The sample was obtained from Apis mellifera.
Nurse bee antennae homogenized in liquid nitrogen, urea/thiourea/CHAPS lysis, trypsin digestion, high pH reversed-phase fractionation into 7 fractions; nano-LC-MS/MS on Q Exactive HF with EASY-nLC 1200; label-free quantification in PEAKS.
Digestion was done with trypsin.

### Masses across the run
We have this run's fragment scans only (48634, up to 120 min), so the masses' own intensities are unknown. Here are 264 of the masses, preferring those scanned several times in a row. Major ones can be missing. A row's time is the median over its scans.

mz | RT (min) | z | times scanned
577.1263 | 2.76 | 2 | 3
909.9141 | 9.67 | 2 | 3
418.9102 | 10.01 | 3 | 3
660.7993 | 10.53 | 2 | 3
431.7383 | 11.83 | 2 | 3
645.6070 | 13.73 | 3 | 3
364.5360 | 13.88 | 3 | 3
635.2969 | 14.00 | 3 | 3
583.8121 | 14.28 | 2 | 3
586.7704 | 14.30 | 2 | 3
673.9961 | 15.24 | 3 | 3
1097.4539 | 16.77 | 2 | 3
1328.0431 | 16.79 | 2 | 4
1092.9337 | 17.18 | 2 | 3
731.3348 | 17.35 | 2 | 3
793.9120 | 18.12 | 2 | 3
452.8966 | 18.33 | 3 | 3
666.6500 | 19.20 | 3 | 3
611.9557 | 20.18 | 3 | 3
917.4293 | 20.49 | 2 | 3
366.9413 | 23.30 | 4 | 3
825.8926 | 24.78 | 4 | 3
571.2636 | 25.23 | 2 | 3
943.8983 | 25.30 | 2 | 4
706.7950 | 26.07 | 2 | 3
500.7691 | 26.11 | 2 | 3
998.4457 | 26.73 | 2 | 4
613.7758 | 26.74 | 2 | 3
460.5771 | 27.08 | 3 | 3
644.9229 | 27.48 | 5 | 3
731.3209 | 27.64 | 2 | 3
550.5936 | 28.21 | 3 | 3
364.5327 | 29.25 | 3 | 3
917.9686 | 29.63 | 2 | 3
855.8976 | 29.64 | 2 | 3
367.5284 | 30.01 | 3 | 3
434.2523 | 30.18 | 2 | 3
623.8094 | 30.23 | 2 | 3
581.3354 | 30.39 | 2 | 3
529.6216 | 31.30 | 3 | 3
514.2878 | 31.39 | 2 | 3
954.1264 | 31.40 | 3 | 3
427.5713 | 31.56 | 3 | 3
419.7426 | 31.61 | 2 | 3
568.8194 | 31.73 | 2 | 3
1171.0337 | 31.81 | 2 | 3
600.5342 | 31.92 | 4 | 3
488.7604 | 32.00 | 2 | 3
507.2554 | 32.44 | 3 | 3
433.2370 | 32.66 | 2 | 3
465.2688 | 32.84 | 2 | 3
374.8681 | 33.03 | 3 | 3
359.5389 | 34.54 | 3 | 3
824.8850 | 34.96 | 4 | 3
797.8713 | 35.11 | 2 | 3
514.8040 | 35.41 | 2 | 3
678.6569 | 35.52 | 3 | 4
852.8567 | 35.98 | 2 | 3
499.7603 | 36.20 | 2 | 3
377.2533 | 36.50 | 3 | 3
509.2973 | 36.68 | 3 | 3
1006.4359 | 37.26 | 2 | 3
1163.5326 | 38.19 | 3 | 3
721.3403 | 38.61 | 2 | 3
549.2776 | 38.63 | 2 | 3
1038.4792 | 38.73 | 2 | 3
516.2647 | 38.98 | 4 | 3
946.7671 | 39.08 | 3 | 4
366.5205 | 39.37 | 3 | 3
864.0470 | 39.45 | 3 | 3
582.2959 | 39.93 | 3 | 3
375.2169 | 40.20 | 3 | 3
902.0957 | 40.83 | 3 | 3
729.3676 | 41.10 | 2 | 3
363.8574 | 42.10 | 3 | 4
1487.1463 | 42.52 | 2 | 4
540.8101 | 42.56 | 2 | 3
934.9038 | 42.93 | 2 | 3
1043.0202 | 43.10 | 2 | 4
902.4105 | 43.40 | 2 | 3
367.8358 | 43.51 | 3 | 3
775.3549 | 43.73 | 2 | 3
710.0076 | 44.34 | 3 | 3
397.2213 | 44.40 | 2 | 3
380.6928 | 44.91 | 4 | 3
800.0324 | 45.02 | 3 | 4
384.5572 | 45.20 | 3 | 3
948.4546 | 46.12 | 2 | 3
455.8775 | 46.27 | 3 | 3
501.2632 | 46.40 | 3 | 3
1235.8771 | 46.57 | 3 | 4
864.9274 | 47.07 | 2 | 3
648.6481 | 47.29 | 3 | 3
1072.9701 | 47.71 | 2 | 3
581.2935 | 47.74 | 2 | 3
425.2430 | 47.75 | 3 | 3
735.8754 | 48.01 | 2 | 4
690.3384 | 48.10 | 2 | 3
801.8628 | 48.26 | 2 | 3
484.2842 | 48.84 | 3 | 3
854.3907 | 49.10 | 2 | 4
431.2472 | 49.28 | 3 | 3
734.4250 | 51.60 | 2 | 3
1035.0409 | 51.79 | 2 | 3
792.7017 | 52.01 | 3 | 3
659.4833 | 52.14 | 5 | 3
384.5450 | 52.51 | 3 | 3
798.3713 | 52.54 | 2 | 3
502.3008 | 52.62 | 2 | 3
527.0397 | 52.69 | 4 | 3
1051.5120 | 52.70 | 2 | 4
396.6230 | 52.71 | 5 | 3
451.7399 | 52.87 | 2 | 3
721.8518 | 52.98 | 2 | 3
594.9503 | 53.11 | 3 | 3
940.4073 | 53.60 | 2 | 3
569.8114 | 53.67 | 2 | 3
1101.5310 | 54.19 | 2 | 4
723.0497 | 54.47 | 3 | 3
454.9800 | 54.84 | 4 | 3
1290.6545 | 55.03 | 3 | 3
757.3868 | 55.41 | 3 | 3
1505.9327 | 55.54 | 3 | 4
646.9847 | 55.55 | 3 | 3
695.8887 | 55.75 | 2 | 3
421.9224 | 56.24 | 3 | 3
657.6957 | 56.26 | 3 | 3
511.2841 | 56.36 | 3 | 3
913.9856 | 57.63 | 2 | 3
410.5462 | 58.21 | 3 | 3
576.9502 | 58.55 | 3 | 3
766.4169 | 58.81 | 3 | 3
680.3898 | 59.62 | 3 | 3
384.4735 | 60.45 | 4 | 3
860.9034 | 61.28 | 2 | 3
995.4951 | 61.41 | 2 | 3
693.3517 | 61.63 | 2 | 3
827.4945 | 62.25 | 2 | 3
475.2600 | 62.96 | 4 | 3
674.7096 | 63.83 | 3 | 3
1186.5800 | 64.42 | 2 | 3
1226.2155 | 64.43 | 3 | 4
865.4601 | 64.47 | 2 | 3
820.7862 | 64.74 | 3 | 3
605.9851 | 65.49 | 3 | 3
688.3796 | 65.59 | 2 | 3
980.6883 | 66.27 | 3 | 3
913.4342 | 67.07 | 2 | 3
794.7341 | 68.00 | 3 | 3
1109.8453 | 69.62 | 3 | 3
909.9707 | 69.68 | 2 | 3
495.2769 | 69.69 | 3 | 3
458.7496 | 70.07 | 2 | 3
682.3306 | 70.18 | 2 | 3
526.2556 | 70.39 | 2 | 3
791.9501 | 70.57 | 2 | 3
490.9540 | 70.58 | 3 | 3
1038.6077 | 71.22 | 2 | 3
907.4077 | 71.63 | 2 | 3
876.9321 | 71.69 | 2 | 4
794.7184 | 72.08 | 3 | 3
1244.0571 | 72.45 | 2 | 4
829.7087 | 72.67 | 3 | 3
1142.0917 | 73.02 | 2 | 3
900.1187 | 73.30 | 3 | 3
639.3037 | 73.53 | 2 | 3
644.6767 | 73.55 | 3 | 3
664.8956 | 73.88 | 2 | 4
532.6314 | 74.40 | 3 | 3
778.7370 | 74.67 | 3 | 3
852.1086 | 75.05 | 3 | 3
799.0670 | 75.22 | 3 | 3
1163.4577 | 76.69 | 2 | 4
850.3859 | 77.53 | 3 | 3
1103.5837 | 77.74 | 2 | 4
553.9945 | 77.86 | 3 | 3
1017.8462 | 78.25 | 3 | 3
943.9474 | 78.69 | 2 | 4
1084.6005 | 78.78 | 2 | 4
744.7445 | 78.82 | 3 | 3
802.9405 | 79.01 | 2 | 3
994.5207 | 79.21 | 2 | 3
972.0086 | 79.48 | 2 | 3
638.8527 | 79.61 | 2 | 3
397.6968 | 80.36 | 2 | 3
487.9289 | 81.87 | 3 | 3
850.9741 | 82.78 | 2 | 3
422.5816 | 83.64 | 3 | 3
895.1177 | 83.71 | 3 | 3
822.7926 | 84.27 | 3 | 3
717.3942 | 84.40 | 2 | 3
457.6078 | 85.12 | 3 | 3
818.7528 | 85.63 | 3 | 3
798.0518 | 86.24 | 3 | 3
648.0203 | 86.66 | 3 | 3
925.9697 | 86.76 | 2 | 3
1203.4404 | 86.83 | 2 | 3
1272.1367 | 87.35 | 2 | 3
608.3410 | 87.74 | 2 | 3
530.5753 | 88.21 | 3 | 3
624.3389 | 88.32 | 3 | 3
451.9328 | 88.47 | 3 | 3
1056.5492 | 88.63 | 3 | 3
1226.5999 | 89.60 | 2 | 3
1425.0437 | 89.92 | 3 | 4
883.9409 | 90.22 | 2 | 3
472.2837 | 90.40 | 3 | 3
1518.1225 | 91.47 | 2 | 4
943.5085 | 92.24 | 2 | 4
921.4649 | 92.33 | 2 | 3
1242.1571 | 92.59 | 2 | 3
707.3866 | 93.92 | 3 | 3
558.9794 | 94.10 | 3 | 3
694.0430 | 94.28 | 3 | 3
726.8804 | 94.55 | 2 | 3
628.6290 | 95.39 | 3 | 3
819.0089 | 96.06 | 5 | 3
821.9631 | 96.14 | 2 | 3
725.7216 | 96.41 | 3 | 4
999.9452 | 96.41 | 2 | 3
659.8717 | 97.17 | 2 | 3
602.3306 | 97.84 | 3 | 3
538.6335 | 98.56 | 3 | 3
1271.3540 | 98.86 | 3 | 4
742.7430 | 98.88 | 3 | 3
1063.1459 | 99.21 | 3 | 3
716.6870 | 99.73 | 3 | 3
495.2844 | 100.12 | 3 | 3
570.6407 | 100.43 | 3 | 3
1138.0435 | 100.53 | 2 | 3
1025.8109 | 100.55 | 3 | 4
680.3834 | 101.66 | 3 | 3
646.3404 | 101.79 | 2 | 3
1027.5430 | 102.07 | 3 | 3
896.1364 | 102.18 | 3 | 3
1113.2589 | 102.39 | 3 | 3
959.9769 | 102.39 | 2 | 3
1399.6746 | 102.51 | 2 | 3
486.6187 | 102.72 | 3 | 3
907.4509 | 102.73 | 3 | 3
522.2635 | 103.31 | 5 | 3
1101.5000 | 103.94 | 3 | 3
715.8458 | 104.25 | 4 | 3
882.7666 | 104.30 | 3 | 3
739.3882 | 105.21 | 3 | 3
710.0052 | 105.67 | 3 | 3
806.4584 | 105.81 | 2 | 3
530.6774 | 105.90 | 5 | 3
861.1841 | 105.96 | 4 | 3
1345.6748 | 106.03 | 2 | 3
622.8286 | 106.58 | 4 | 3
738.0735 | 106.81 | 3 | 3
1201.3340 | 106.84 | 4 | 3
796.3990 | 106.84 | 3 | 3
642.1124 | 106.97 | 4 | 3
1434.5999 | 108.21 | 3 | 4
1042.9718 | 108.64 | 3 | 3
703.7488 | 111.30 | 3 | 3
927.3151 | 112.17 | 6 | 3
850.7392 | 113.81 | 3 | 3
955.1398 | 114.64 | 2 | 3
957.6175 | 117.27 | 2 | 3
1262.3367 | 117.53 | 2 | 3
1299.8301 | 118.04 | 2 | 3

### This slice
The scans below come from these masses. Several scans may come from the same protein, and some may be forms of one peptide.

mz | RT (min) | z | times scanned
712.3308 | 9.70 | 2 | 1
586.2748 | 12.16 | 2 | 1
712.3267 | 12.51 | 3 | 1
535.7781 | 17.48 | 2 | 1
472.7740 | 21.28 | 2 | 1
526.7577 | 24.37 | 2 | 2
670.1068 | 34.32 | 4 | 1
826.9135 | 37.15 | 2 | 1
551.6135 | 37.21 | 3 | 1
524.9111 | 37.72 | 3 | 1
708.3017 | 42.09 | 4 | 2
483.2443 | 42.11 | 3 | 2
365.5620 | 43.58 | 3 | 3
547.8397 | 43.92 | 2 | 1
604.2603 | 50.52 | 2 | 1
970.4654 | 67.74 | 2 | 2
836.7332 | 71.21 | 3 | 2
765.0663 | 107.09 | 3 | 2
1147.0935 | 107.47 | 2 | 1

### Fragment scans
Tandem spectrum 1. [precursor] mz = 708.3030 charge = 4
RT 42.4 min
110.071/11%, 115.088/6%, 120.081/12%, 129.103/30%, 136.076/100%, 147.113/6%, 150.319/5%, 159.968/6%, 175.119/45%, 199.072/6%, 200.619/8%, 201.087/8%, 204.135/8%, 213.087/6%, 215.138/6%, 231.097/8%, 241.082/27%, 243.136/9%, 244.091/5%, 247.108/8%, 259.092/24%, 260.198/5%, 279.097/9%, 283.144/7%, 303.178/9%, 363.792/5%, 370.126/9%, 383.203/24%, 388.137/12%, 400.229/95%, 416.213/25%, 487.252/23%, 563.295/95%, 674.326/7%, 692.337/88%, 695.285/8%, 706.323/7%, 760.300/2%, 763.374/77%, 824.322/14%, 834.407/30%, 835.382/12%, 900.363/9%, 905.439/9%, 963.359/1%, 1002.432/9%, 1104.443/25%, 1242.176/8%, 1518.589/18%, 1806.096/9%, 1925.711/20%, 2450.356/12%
Best candidate: KKEGADDEEEEEEEYDAAAEYPQR [confident]
Protein: Plasminogen activator inhibitor 1 RNA-binding protein isoform X1 (409410, A0A7M7R632)
Identified fragments: 175.12 y(1), 303.18 y(2), 400.23 y(3), 200.62 y(3) 2+, 563.30 y(4), 692.34 y(5), 763.37 y(6), 834.41 y(7), 905.44 y(8), 129.10 b(2) 2+, 1002.43 b(9), 695.29 b(12) 2+, 1518.59 b(13), 824.32 b(14) 2+, 1925.71 b(16), 963.36 b(16) 2+, 383.20 y(3)-NH3, 674.33 y(5)-H2O, 201.09 internal-AE, 231.10 internal-EE-CO, 241.08 internal-EE-H2O, 244.09 internal-GAD, 259.09 internal-EE, 279.10 internal-YD, 370.13 internal-EEE-H2O, 388.14 internal-EEE, 136.08 immonium Y

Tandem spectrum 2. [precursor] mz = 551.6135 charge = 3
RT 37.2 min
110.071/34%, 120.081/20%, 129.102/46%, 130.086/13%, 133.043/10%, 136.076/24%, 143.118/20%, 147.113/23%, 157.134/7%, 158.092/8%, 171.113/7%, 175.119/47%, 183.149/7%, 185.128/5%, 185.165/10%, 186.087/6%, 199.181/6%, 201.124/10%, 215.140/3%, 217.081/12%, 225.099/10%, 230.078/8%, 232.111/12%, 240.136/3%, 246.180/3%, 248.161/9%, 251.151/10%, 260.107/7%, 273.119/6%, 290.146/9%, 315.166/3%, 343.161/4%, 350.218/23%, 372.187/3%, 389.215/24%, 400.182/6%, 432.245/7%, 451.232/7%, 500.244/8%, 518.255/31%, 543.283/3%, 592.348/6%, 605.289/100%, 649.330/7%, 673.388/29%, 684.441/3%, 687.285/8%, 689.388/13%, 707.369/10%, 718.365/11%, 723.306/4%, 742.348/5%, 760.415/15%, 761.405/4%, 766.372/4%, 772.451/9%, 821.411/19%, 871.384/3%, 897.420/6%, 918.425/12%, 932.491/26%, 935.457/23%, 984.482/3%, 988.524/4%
Best candidate: VLHLEDNNLSEVDR [confident]
Protein: Leucine-rich repeat-containing protein 70 (LOC107963996, A0A7M7IRS5)
Identified fragments: 175.12 y(1), 290.15 y(2), 389.22 y(3), 518.26 y(4), 605.29 y(5), 718.37 y(6), 350.22 b(3), 592.35 b(5), 707.37 b(6), 821.41 b(7), 935.46 b(8), 158.09 y(1)-NH3, 273.12 y(2)-NH3, 372.19 y(3)-NH3, 500.24 y(4)-H2O, 918.43 b(8)-NH3, 185.17 a(2), 201.12 internal-LS, 217.08 internal-SE, 230.08 internal-DN, 251.15 internal-LH, 315.17 internal-NLS, 110.07 immonium H

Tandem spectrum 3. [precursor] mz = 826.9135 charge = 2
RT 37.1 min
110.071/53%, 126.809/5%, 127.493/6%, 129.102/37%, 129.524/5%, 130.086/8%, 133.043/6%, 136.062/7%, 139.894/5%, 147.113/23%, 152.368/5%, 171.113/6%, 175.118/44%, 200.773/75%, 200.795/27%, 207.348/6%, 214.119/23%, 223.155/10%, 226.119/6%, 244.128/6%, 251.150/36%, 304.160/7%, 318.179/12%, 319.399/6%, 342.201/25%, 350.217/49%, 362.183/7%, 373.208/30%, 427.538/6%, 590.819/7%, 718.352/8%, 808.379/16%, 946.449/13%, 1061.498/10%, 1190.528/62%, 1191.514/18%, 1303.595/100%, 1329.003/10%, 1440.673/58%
Best candidate: VLHLEDNNLSEVDR [fairly confident]
Protein: Leucine-rich repeat-containing protein 70 (LOC107963996, A0A7M7IRS5)
Identified fragments: 175.12 y(1), 946.45 y(8), 1061.50 y(9), 1190.53 y(10), 1303.60 y(11), 1440.67 y(12), 350.22 b(3), 223.16 internal-LH-CO, 251.15 internal-LH, 110.07 immonium H

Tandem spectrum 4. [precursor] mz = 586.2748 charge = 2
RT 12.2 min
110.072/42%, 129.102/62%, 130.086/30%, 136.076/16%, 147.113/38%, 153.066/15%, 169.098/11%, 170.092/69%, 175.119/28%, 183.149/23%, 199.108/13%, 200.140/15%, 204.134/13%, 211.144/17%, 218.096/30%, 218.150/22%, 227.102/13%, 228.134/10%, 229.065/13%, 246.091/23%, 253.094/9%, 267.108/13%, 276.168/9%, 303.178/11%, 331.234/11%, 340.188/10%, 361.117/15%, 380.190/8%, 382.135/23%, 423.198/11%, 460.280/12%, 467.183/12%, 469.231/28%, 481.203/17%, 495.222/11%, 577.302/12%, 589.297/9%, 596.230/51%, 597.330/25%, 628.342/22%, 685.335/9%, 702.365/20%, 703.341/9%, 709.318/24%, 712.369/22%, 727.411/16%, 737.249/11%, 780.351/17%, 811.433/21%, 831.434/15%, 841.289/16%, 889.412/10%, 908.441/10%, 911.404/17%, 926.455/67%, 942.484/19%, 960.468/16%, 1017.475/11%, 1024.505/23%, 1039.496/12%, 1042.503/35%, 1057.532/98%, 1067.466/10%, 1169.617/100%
Best candidate: NMDVDHEIAK [confident]
Protein: T-complex protein 1 subunit epsilon (409825, A0A7M7R401)
Identified fragments: 147.11 y(1), 218.15 y(2), 331.23 y(3), 460.28 y(4), 597.33 y(5), 712.37 y(6), 811.43 y(7), 926.46 y(8), 246.09 b(2), 361.12 b(3), 129.10 y(1)-H2O, 130.09 y(1)-NH3, 200.14 y(2)-H2O, 908.44 y(8)-H2O, 1039.50 y(9)-H2O, 229.07 b(2)-NH3, 218.10 a(2), 380.19 internal-HEI, 382.14 internal-DHE, 481.20 internal-VDHE, 495.22 internal-DHEI, 110.07 immonium H

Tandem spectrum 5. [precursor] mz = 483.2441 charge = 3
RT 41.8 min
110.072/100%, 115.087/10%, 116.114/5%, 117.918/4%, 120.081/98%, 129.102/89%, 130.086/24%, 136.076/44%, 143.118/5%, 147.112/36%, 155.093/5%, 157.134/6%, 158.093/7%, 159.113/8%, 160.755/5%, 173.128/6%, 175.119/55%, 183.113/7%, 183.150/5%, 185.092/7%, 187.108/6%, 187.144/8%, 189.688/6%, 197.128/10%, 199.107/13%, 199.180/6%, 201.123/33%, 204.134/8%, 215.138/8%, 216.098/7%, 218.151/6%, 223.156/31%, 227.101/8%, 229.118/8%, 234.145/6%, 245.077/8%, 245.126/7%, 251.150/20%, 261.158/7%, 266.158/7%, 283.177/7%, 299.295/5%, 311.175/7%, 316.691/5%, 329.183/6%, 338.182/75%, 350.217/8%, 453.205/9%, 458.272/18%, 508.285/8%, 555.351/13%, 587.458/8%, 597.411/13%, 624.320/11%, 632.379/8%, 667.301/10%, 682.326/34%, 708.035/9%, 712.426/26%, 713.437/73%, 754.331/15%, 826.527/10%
Best candidate: HKLDVTSVDDYR [confident]
Protein: T-complex protein 1 subunit epsilon (409825, A0A7M7R401)
Identified fragments: 175.12 y(1), 338.18 y(2), 453.21 y(3), 667.30 y(5), 754.33 y(6), 266.16 b(2), 158.09 y(1)-NH3, 110.07 immonium H, 136.08 immonium Y

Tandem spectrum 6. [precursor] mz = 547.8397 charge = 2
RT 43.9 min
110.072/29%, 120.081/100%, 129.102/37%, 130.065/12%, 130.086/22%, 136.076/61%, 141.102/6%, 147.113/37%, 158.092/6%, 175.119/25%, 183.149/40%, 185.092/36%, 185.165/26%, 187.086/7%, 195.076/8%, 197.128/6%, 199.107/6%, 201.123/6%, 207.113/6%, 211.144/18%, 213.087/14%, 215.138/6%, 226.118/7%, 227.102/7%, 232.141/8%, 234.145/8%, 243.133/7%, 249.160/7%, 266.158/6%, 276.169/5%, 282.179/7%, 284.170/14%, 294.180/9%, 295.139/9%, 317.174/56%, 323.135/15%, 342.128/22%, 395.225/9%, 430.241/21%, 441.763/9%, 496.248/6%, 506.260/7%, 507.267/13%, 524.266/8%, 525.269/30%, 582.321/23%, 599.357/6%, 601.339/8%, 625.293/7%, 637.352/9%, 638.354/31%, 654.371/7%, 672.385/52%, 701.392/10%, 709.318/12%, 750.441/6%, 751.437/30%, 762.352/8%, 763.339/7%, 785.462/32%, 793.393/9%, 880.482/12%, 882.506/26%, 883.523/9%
Best candidate: LVPLAFGIHK [confident]
Protein: Probable elongation factor 1-delta isoform X1 (409015, A0A7M7IGZ1)
Identified fragments: 147.11 y(1), 284.17 y(2), 601.34 y(5), 672.39 y(6), 785.46 y(7), 882.51 y(8), 441.76 y(8) 2+, 129.10 y(1)-H2O, 130.09 y(1)-NH3, 266.16 y(2)-H2O, 185.17 a(2), 282.18 internal-PLA, 599.36 internal-PLAFGI, 110.07 immonium H, 120.08 immonium F

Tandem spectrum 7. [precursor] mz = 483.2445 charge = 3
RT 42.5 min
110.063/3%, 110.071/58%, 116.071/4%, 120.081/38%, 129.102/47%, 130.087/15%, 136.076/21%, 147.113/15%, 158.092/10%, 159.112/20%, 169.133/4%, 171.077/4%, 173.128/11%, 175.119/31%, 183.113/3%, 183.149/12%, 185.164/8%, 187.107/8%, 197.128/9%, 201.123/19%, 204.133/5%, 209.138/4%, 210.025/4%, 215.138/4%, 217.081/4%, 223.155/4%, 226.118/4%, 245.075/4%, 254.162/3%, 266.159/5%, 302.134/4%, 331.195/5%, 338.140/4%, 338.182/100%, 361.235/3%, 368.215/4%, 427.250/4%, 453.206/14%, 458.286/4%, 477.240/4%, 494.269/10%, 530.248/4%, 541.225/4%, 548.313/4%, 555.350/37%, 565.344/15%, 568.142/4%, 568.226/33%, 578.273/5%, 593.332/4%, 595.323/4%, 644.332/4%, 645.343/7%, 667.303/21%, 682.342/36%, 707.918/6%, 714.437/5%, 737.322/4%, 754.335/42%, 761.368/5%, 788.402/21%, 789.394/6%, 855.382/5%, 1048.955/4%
Same precursor as scan 5. Recurring here: that scan's b(2), y(1), y(2), y(3), y(5) and y(6).
Best candidate: HKLDVTSVDDYR [confident]
Protein: T-complex protein 1 subunit epsilon (409825, A0A7M7R401)
Identified fragments: 175.12 y(1), 338.18 y(2), 453.21 y(3), 568.23 y(4), 667.30 y(5), 754.34 y(6), 855.38 y(7), 266.16 b(2), 494.27 b(4), 593.33 b(5), 158.09 y(1)-NH3, 361.24 b(3)-H2O, 565.34 a(5), 477.24 precursor-H2O 3+, 159.11 internal-SV-CO, 173.13 internal-VT-CO, 183.11 internal-VT-H2O, 187.11 internal-SV, 201.12 internal-VT, 302.13 internal-SVD, 110.07 immonium H, 136.08 immonium Y

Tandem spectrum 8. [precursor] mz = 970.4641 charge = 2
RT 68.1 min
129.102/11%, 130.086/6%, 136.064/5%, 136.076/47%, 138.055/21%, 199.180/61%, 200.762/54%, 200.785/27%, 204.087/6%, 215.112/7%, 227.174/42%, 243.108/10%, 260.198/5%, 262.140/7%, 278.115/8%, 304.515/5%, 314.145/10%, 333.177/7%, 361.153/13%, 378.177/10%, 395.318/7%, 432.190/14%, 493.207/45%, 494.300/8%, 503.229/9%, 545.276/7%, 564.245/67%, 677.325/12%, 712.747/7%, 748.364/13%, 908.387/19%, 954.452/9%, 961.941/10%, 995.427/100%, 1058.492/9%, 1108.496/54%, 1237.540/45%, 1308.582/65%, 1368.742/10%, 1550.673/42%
Best candidate: ILYGGGAAEISC[+57.0215]ALAC[+57.0215]ADK [confident]
Protein: T-complex protein 1 subunit epsilon (409825, A0A7M7R401)
Identified fragments: 262.14 y(2), 333.18 y(3), 493.21 y(4), 564.25 y(5), 677.33 y(6), 748.36 y(7), 908.39 y(8), 995.43 y(9), 1108.50 y(10), 1237.54 y(11), 1308.58 y(12), 1550.67 y(16), 227.17 b(2), 129.10 y(1)-H2O, 130.09 y(1)-NH3, 199.18 a(2), 961.94 precursor-NH3 2+, 243.11 internal-GGGA, 361.15 internal-ISC[+57.0215], 432.19 internal-ISC[+57.0215]A, 136.08 immonium Y

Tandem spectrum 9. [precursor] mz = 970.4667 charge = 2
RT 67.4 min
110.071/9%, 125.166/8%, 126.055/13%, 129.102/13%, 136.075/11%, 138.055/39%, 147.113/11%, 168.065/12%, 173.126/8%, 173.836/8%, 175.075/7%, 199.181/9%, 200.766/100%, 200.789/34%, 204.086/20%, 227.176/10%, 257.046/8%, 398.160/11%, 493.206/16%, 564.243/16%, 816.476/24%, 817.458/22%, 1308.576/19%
Same precursor as scan 8. Recurring here: scan 8's b(2), y(4), y(5) and y(12).
Best candidate: ILYGGGAAEISC[+57.0215]ALAC[+57.0215]ADK [fairly confident]
Protein: T-complex protein 1 subunit epsilon (409825, A0A7M7R401)
Identified fragments: 147.11 y(1), 493.21 y(4), 564.24 y(5), 1308.58 y(12), 227.18 b(2), 129.10 y(1)-H2O, 199.18 a(2), 136.08 immonium Y

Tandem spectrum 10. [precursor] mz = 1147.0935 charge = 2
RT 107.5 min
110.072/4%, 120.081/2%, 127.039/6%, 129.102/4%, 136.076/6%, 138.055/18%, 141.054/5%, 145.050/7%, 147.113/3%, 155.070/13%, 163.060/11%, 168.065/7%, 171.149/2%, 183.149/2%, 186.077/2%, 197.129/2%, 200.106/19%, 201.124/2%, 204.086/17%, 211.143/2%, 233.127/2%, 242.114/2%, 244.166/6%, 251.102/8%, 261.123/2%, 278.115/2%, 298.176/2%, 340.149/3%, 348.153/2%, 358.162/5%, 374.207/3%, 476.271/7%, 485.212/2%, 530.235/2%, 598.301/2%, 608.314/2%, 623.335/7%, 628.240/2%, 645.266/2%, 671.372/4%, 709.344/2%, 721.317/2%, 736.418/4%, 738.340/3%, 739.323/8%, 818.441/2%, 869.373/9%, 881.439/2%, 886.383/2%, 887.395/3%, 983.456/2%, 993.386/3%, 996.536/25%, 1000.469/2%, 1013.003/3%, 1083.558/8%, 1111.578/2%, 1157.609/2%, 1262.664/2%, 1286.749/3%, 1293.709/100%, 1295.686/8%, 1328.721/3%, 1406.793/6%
Best candidate: ELDLGNNMIPLSPYLFSELK [fairly confident]
Protein: Leucine-rich repeat-containing protein 70 (LOC107963996, A0A7M7IRS5)
Identified fragments: 147.11 y(1), 476.27 y(4), 623.34 y(5), 736.42 y(6), 996.54 y(8), 1083.56 y(9), 1293.71 y(11), 1406.79 y(12), 358.16 b(3), 887.40 b(8), 1000.47 b(9), 129.10 y(1)-H2O, 340.15 b(3)-H2O, 738.34 b(7)-H2O, 739.32 b(7)-NH3, 869.37 b(8)-H2O, 983.46 b(9)-NH3, 183.15 internal-IP-CO, 201.12 internal-LS, 211.14 internal-IP, 233.13 internal-PY-CO, 261.12 internal-PY, 298.18 internal-PLS, 348.15 internal-SPY, 374.21 internal-PYL, 671.37 internal-PLSPYL, 120.08 immonium F, 136.08 immonium Y

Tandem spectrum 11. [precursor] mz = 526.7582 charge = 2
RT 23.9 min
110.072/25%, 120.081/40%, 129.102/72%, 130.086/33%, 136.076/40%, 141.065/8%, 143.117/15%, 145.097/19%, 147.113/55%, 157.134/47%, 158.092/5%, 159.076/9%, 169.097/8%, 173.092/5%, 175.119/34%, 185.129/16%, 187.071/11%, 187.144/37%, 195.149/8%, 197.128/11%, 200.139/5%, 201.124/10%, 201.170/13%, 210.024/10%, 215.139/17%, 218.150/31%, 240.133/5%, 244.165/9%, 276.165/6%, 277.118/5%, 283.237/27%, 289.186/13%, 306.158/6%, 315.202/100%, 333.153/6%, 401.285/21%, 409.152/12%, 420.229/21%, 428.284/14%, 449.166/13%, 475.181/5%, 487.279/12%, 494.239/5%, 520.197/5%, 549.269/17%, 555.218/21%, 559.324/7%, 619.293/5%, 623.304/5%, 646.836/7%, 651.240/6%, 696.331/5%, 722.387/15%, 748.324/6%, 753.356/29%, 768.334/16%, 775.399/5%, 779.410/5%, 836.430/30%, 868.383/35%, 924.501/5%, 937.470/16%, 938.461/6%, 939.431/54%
Best candidate: IADGFEMAAK [confident]
Protein: T-complex protein 1 subunit epsilon (409825, A0A7M7R401)
Identified fragments: 147.11 y(1), 218.15 y(2), 289.19 y(3), 420.23 y(4), 549.27 y(5), 696.33 y(6), 753.36 y(7), 868.38 y(8), 939.43 y(9), 185.13 b(2), 129.10 y(1)-H2O, 130.09 y(1)-NH3, 200.14 y(2)-H2O, 201.12 y(2)-NH3, 157.13 a(2), 449.17 internal-DGFE, 120.08 immonium F
Likely co-fragmented peptide: ITGGYMLPAK [z=2] - 215.14 b(2), 315.20 y(3), 428.28 y(4), 559.32 y(5), 722.39 y(6), 779.41 y(7), 836.43 y(8)

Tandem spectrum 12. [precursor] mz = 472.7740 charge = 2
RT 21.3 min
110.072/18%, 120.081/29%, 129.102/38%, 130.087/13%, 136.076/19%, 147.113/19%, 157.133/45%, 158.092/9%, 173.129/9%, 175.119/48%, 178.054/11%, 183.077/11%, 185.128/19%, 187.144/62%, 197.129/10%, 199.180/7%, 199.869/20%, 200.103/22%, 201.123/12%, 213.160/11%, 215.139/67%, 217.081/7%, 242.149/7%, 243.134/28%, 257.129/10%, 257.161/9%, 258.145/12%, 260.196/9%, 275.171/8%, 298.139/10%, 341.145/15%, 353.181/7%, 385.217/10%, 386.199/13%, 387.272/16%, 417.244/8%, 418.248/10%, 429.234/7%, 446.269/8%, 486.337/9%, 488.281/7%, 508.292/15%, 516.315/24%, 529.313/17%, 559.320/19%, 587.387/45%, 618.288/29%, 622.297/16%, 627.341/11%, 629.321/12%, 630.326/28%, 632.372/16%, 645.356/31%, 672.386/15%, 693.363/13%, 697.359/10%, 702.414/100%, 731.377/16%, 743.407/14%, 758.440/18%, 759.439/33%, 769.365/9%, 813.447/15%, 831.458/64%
Best candidate: LEDTVLVR [confident]
Protein: T-complex protein 1 subunit epsilon (409825, A0A7M7R401)
Identified fragments: 175.12 y(1), 387.27 y(3), 486.34 y(4), 587.39 y(5), 702.41 y(6), 831.46 y(7), 243.13 b(2), 158.09 y(1)-NH3, 257.16 y(2)-NH3, 813.45 y(7)-H2O, 215.14 a(2), 429.23 internal-DTVL

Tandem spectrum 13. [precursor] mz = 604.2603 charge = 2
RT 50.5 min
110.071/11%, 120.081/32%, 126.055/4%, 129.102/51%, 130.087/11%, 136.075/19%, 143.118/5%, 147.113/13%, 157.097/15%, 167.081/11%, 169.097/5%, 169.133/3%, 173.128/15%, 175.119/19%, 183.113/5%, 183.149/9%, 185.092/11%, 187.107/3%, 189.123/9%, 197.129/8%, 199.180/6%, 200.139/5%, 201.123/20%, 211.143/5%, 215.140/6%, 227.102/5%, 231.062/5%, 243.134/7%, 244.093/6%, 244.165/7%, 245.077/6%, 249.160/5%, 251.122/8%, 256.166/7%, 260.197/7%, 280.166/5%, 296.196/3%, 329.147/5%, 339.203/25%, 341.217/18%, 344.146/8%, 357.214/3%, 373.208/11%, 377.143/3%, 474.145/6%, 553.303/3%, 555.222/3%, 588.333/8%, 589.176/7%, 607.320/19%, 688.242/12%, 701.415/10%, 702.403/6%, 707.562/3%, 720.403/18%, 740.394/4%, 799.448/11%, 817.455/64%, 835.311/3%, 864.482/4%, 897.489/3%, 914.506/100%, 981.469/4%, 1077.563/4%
Best candidate: VDDENDFPSLG [fairly confident]
Protein: Plasminogen activator inhibitor 1 RNA-binding protein isoform X1 (409410, A0A7M7R632)
Identified fragments: 189.12 y(2), 373.21 y(4), 688.24 b(6), 835.31 b(7), 187.11 a(2), 120.08 immonium F

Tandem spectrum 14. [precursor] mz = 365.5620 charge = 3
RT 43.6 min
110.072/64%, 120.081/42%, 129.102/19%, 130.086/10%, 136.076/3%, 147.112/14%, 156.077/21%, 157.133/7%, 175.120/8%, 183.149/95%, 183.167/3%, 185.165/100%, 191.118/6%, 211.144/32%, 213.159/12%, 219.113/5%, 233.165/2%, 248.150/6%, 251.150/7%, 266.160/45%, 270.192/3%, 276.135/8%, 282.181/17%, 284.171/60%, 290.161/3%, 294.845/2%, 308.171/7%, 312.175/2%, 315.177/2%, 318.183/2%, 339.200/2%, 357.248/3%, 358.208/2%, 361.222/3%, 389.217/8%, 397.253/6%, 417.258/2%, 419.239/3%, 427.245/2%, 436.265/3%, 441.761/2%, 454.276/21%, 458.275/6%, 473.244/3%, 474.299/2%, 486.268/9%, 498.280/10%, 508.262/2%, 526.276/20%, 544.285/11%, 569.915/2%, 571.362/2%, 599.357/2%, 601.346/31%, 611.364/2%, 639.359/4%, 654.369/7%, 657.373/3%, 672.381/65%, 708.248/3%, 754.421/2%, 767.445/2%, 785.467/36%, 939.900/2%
Same neutral mass as scan 6, at another charge and at about the same time. Shared peaks include that scan's y(1), y(2), y(5), y(6), y(7) and y(8) 2+.
Best candidate: LVPLAFGIHK [confident]
Protein: Probable elongation factor 1-delta isoform X1 (409015, A0A7M7IGZ1)
Identified fragments: 147.11 y(1), 284.17 y(2), 397.25 y(3), 454.28 y(4), 601.35 y(5), 672.38 y(6), 785.47 y(7), 441.76 y(8) 2+, 294.85 y(8) 3+, 213.16 b(2), 129.10 y(1)-H2O, 130.09 y(1)-NH3, 266.16 y(2)-H2O, 436.27 y(4)-H2O, 185.17 a(2), 183.15 internal-PL-CO, 191.12 internal-AF-CO, 211.14 internal-PL, 219.11 internal-AF, 251.15 internal-IH, 276.14 internal-AFG, 282.18 internal-PLA, 308.17 internal-GIH, 318.18 internal-FGI, 389.22 internal-LAFG, 486.27 internal-PLAFG, 599.36 internal-PLAFGI, 110.07 immonium H, 120.08 immonium F

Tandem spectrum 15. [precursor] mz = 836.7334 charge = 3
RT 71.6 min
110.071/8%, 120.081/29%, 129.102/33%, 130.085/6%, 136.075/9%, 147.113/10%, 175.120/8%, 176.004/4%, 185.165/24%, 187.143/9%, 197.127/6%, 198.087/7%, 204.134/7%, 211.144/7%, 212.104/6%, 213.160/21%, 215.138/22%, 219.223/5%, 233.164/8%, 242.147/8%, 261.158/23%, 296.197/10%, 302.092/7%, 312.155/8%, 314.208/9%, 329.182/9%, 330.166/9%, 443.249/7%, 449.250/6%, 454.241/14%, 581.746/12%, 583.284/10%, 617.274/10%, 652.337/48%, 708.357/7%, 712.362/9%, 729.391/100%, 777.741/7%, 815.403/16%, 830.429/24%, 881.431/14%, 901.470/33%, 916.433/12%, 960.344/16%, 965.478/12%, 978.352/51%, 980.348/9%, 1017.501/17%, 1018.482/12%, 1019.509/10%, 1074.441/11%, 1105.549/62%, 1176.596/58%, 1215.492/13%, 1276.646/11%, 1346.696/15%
Best candidate: QSLQC[+57.0215]MDDIAAVAGFATPNENKK [fairly confident]
Protein: Probable elongation factor 1-delta isoform X1 (409015, A0A7M7IGZ1)
Identified fragments: 147.11 y(1), 729.39 y(6), 830.43 y(7), 901.47 y(8), 1105.55 y(10), 1176.60 y(11), 1346.70 y(13), 329.18 b(3), 617.27 b(5), 978.35 b(8), 129.10 y(1)-H2O, 130.09 y(1)-NH3, 712.36 y(6)-NH3, 198.09 b(2)-H2O, 312.16 b(3)-NH3, 960.34 b(8)-H2O, 1074.44 b(9)-NH3, 1215.49 b(11)-H2O, 212.10 internal-PN, 242.15 internal-LQ, 583.28 internal-PNENK, 120.08 immonium F

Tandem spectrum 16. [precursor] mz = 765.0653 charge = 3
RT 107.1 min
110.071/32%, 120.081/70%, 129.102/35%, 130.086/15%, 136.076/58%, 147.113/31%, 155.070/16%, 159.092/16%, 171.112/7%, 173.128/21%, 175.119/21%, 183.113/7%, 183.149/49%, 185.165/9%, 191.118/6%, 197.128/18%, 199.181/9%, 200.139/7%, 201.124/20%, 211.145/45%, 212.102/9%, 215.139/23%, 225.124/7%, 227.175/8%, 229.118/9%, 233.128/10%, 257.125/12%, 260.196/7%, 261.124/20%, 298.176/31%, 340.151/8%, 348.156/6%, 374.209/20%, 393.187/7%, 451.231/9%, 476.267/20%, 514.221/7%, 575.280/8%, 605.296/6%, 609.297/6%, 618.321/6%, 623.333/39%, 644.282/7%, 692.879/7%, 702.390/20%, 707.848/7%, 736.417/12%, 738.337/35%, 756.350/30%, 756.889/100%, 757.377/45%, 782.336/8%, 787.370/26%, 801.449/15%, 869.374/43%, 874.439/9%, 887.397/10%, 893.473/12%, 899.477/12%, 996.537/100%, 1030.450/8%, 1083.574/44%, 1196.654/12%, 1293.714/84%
The same neutral mass as scan 10, in a different charge state and at about the same time. Shared peaks include that scan's b(8), y(1), y(4), y(5), y(6), y(8), y(9) and y(11).
Best candidate: ELDLGNNMIPLSPYLFSELK [confident]
Protein: Leucine-rich repeat-containing protein 70 (LOC107963996, A0A7M7IRS5)
Identified fragments: 147.11 y(1), 260.20 y(2), 476.27 y(4), 623.33 y(5), 736.42 y(6), 899.48 y(7), 996.54 y(8), 1083.57 y(9), 1196.65 y(10), 1293.71 y(11), 756.35 b(7), 887.40 b(8), 129.10 y(1)-H2O, 130.09 y(1)-NH3, 225.12 b(2)-H2O, 340.15 b(3)-H2O, 738.34 b(7)-H2O, 869.37 b(8)-H2O, 215.14 a(2), 171.11 internal-LG, 173.13 internal-LS-CO, 183.11 internal-LS-H2O, 183.15 internal-IP-CO, 201.12 internal-LS, 211.15 internal-IP, 229.12 internal-LD, 233.13 internal-PY-CO, 261.12 internal-PY, 298.18 internal-PLS, 348.16 internal-SPY, 374.21 internal-PYL, 120.08 immonium F, 136.08 immonium Y

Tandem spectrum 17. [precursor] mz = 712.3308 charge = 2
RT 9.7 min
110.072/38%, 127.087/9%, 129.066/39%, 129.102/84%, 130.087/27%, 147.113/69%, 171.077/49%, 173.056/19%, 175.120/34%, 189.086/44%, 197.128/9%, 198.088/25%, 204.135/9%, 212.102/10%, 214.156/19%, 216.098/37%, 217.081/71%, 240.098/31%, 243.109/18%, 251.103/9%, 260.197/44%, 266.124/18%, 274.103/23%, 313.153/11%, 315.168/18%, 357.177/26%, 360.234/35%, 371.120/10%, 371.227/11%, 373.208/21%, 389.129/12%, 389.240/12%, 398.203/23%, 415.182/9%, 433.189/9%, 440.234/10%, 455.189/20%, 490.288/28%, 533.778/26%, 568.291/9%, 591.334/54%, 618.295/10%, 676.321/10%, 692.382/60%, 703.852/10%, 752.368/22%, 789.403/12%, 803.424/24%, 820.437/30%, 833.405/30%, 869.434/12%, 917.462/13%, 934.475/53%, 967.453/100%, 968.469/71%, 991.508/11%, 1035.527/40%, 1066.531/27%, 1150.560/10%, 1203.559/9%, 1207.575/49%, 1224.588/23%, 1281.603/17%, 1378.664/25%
Best candidate: TDGDTNQTTTEIK [confident]
Protein: Plasminogen activator inhibitor 1 RNA-binding protein isoform X1 (409410, A0A7M7R632)
Identified fragments: 147.11 y(1), 260.20 y(2), 389.24 y(3), 490.29 y(4), 591.33 y(5), 692.38 y(6), 820.44 y(7), 934.48 y(8), 1035.53 y(9), 1150.56 y(10), 1207.58 y(11), 217.08 b(2), 274.10 b(3), 389.13 b(4), 129.10 y(1)-H2O, 130.09 y(1)-NH3, 371.23 y(3)-H2O, 803.42 y(7)-NH3, 917.46 y(8)-NH3, 371.12 b(4)-H2O, 189.09 a(2), 433.19 internal-TTTE

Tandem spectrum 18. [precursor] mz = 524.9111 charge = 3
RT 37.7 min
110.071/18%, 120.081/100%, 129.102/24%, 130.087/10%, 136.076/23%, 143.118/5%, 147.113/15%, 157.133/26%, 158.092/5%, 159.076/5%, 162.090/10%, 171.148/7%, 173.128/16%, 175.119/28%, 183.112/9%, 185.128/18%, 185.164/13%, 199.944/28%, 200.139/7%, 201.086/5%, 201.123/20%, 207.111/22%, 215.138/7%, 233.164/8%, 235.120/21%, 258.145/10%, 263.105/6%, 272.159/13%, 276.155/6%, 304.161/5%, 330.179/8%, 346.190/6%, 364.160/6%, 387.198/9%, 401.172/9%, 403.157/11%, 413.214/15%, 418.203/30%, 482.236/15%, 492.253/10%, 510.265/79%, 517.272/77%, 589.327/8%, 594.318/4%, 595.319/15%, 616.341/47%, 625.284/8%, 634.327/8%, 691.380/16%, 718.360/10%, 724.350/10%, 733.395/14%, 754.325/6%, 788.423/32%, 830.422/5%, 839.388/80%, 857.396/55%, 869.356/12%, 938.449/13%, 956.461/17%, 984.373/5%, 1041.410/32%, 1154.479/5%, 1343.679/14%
Best candidate: FSLALGDDEDPHEK [confident]
Protein: Plasminogen activator inhibitor 1 RNA-binding protein isoform X1 (409410, A0A7M7R632)
Identified fragments: 147.11 y(1), 276.16 y(2), 413.21 y(3), 207.11 y(3) 2+, 510.27 y(4), 625.28 y(5), 754.33 y(6), 869.36 y(7), 984.37 y(8), 1041.41 y(9), 1154.48 y(10), 589.33 b(6), 129.10 y(1)-H2O, 130.09 y(1)-NH3, 258.15 y(2)-H2O, 492.25 y(4)-H2O, 330.18 b(3)-H2O, 272.16 internal-SLA, 364.16 internal-PHE, 110.07 immonium H, 120.08 immonium F

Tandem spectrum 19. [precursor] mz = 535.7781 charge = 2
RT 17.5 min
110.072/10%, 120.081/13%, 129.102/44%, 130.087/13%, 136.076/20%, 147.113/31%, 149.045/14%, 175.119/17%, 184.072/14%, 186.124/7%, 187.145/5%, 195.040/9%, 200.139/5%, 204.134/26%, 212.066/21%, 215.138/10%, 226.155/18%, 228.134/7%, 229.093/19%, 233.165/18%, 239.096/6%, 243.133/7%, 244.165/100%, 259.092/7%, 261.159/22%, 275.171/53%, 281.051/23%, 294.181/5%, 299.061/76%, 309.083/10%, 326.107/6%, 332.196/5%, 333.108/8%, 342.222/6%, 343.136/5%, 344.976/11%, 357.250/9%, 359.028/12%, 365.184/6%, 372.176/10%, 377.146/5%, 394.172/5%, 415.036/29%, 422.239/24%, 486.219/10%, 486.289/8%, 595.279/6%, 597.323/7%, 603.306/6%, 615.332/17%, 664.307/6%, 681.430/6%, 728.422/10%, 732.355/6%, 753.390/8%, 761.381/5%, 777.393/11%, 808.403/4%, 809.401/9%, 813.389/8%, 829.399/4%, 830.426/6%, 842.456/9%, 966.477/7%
Best candidate: NNNLEEIPK [confident]
Protein: Leucine-rich repeat-containing protein 70 (LOC107963996, A0A7M7IRS5)
Identified fragments: 147.11 y(1), 244.17 y(2), 357.25 y(3), 486.29 y(4), 615.33 y(5), 728.42 y(6), 842.46 y(7), 229.09 b(2), 343.14 b(3), 129.10 y(1)-H2O, 130.09 y(1)-NH3, 226.16 y(2)-H2O, 597.32 y(5)-H2O, 212.07 b(2)-NH3, 326.11 b(3)-NH3, 372.18 internal-LEE, 486.22 internal-NLEE

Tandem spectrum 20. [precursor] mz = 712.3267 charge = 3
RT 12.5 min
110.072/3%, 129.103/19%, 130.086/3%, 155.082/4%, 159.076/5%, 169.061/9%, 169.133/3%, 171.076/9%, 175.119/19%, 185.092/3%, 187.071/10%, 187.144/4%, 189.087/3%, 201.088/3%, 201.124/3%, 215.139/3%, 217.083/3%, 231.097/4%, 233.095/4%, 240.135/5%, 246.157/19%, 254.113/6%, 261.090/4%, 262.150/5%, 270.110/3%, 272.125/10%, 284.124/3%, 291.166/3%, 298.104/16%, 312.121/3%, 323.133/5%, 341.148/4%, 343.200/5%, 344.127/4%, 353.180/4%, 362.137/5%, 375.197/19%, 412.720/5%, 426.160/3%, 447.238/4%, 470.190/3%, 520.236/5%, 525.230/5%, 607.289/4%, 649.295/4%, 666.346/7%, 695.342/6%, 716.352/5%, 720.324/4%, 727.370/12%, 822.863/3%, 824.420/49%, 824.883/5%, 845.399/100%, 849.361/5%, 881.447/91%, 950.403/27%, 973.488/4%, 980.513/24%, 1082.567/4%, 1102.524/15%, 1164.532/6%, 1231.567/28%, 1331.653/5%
Best candidate: EGEATTDTVEEKPVEEESR [confident]
Protein: Plasminogen activator inhibitor 1 RNA-binding protein isoform X1 (409410, A0A7M7R632)
Identified fragments: 175.12 y(1), 262.15 y(2), 520.24 y(4), 845.40 y(7), 973.49 y(8), 1102.52 y(9), 1231.57 y(10), 716.35 y(12) 2+, 187.07 b(2), 607.29 y(10)-H2O 2+, 169.06 b(2)-H2O, 298.10 b(3)-H2O, 470.19 b(5)-H2O, 159.08 a(2)

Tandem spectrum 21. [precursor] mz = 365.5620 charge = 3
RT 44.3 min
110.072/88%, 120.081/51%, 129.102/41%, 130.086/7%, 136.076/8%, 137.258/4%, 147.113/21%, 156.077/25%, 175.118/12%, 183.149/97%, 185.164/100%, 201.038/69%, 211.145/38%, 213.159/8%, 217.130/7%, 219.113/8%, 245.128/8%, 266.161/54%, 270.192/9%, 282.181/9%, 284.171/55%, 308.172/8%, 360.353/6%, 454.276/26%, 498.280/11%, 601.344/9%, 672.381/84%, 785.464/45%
Same precursor as scan 14. Shared peaks include that scan's b(2), y(1), y(2), y(4), y(5), y(6) and y(7).
Best candidate: LVPLAFGIHK [confident]
Protein: Probable elongation factor 1-delta isoform X1 (409015, A0A7M7IGZ1)
Identified fragments: 147.11 y(1), 284.17 y(2), 454.28 y(4), 601.34 y(5), 672.38 y(6), 785.46 y(7), 213.16 b(2), 129.10 y(1)-H2O, 130.09 y(1)-NH3, 266.16 y(2)-H2O, 185.16 a(2), 183.15 internal-PL-CO, 211.15 internal-PL, 219.11 internal-AF, 282.18 internal-PLA, 308.17 internal-GIH, 110.07 immonium H, 120.08 immonium F

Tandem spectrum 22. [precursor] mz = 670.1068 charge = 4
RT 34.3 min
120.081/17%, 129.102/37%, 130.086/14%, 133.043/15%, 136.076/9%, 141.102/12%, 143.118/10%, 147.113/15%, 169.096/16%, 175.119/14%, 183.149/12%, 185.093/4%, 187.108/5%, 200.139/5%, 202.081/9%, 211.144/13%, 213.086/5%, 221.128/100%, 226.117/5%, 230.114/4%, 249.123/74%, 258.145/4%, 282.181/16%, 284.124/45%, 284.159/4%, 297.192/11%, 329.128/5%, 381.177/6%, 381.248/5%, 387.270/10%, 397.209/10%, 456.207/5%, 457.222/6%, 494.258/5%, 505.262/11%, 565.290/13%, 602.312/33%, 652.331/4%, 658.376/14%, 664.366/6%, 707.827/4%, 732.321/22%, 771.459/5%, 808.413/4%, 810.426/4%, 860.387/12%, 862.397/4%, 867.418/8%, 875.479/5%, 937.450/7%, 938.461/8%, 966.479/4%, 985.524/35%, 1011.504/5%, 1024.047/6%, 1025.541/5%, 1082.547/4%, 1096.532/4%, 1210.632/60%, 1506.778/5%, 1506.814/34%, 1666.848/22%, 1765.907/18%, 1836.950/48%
Best candidate: TFVPADPIAVC[+57.0215]PAKPQPASKPTQEK [fairly confident]
Protein: Probable elongation factor 1-delta isoform X1 (409015, A0A7M7IGZ1)
Identified fragments: 147.11 y(1), 505.26 y(4), 602.31 y(5), 985.52 y(9), 1210.63 y(11), 1506.81 y(14), 1666.85 y(15), 1765.91 y(16), 1836.95 y(17), 1024.05 y(19) 2+, 810.43 y(23) 3+, 249.12 b(2), 129.10 y(1)-H2O, 130.09 y(1)-NH3, 258.15 y(2)-H2O, 221.13 a(2), 141.10 internal-PA-CO, 169.10 internal-PA, 183.15 internal-PI-CO, 185.09 internal-DP-CO, 200.14 internal-AK, 211.14 internal-PI, 213.09 internal-DP, 226.12 internal-PQ, 230.11 internal-TQ, 282.18 internal-PIA, 284.12 internal-PAD, 297.19 internal-PAK, 329.13 internal-C[+57.0215]PA, 381.18 internal-PADP, 381.25 internal-PIAV, 456.21 internal-PTQE, 457.22 internal-C[+57.0215]PAK, 494.26 internal-PADPI, 565.29 internal-PADPIA, 120.08 immonium F, 133.04 immonium C(cam)

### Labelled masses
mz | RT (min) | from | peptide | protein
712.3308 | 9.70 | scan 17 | TDGDTNQTTTEIK | Plasminogen activator inhibitor 1 RNA-binding protein isoform X1 (A0A7M7R632)
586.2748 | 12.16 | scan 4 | NMDVDHEIAK | T-complex protein 1 subunit epsilon (A0A7M7R401)
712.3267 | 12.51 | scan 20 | EGEATTDTVEEKPVEEESR | Plasminogen activator inhibitor 1 RNA-binding protein isoform X1 (A0A7M7R632)
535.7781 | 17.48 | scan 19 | NNNLEEIPK | Leucine-rich repeat-containing protein 70 (A0A7M7IRS5)
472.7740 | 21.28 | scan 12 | LEDTVLVR | T-complex protein 1 subunit epsilon (A0A7M7R401)
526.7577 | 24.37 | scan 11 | IADGFEMAAK | T-complex protein 1 subunit epsilon (A0A7M7R401)
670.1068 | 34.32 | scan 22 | TFVPADPIAVC[+57.0215]PAKPQPASKPTQEK | Probable elongation factor 1-delta isoform X1 (A0A7M7IGZ1)
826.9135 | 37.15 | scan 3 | VLHLEDNNLSEVDR | Leucine-rich repeat-containing protein 70 (A0A7M7IRS5)
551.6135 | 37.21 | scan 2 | VLHLEDNNLSEVDR | Leucine-rich repeat-containing protein 70 (A0A7M7IRS5)
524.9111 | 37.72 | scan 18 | FSLALGDDEDPHEK | Plasminogen activator inhibitor 1 RNA-binding protein isoform X1 (A0A7M7R632)
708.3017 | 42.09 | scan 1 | KKEGADDEEEEEEEYDAAAEYPQR | Plasminogen activator inhibitor 1 RNA-binding protein isoform X1 (A0A7M7R632)
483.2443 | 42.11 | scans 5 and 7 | HKLDVTSVDDYR | T-complex protein 1 subunit epsilon (A0A7M7R401)
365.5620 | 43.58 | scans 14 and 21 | LVPLAFGIHK | Probable elongation factor 1-delta isoform X1 (A0A7M7IGZ1)
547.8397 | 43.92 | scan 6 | LVPLAFGIHK | Probable elongation factor 1-delta isoform X1 (A0A7M7IGZ1)
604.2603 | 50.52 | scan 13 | VDDENDFPSLG | Plasminogen activator inhibitor 1 RNA-binding protein isoform X1 (A0A7M7R632)
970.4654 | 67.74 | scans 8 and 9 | ILYGGGAAEISC[+57.0215]ALAC[+57.0215]ADK | T-complex protein 1 subunit epsilon (A0A7M7R401)
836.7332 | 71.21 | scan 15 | QSLQC[+57.0215]MDDIAAVAGFATPNENKK | Probable elongation factor 1-delta isoform X1 (A0A7M7IGZ1)
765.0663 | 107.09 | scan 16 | ELDLGNNMIPLSPYLFSELK | Leucine-rich repeat-containing protein 70 (A0A7M7IRS5)
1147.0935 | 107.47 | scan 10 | ELDLGNNMIPLSPYLFSELK | Leucine-rich repeat-containing protein 70 (A0A7M7IRS5)

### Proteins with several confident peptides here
- Scans 1, 13, 17, 18 and 20: 5 peptides of Plasminogen activator inhibitor 1 RNA-binding protein isoform X1 (409410, A0A7M7R632). These scans cover residues 13-26, 238-269, 311-334 and 405-415 of its 415 residues.
- Scans 2, 3, 10, 16 and 19: 3 peptides of Leucine-rich repeat-containing protein 70 (LOC107963996, A0A7M7IRS5). These scans cover residues 100-119, 128-136 and 315-328 of its 377 residues.
- Scans 4, 5, 7, 8, 9, 11 and 12: 5 peptides of T-complex protein 1 subunit epsilon (409825, A0A7M7R401). These scans cover residues 81-90, 134-143, 220-227, 265-276 and 419-437 of its 544 residues.
- Scans 6, 14, 15, 21 and 22: 3 peptides of Probable elongation factor 1-delta isoform X1 (409015, A0A7M7IGZ1). These scans cover residues 218-240, 271-295 and 378-387 of its 426 residues.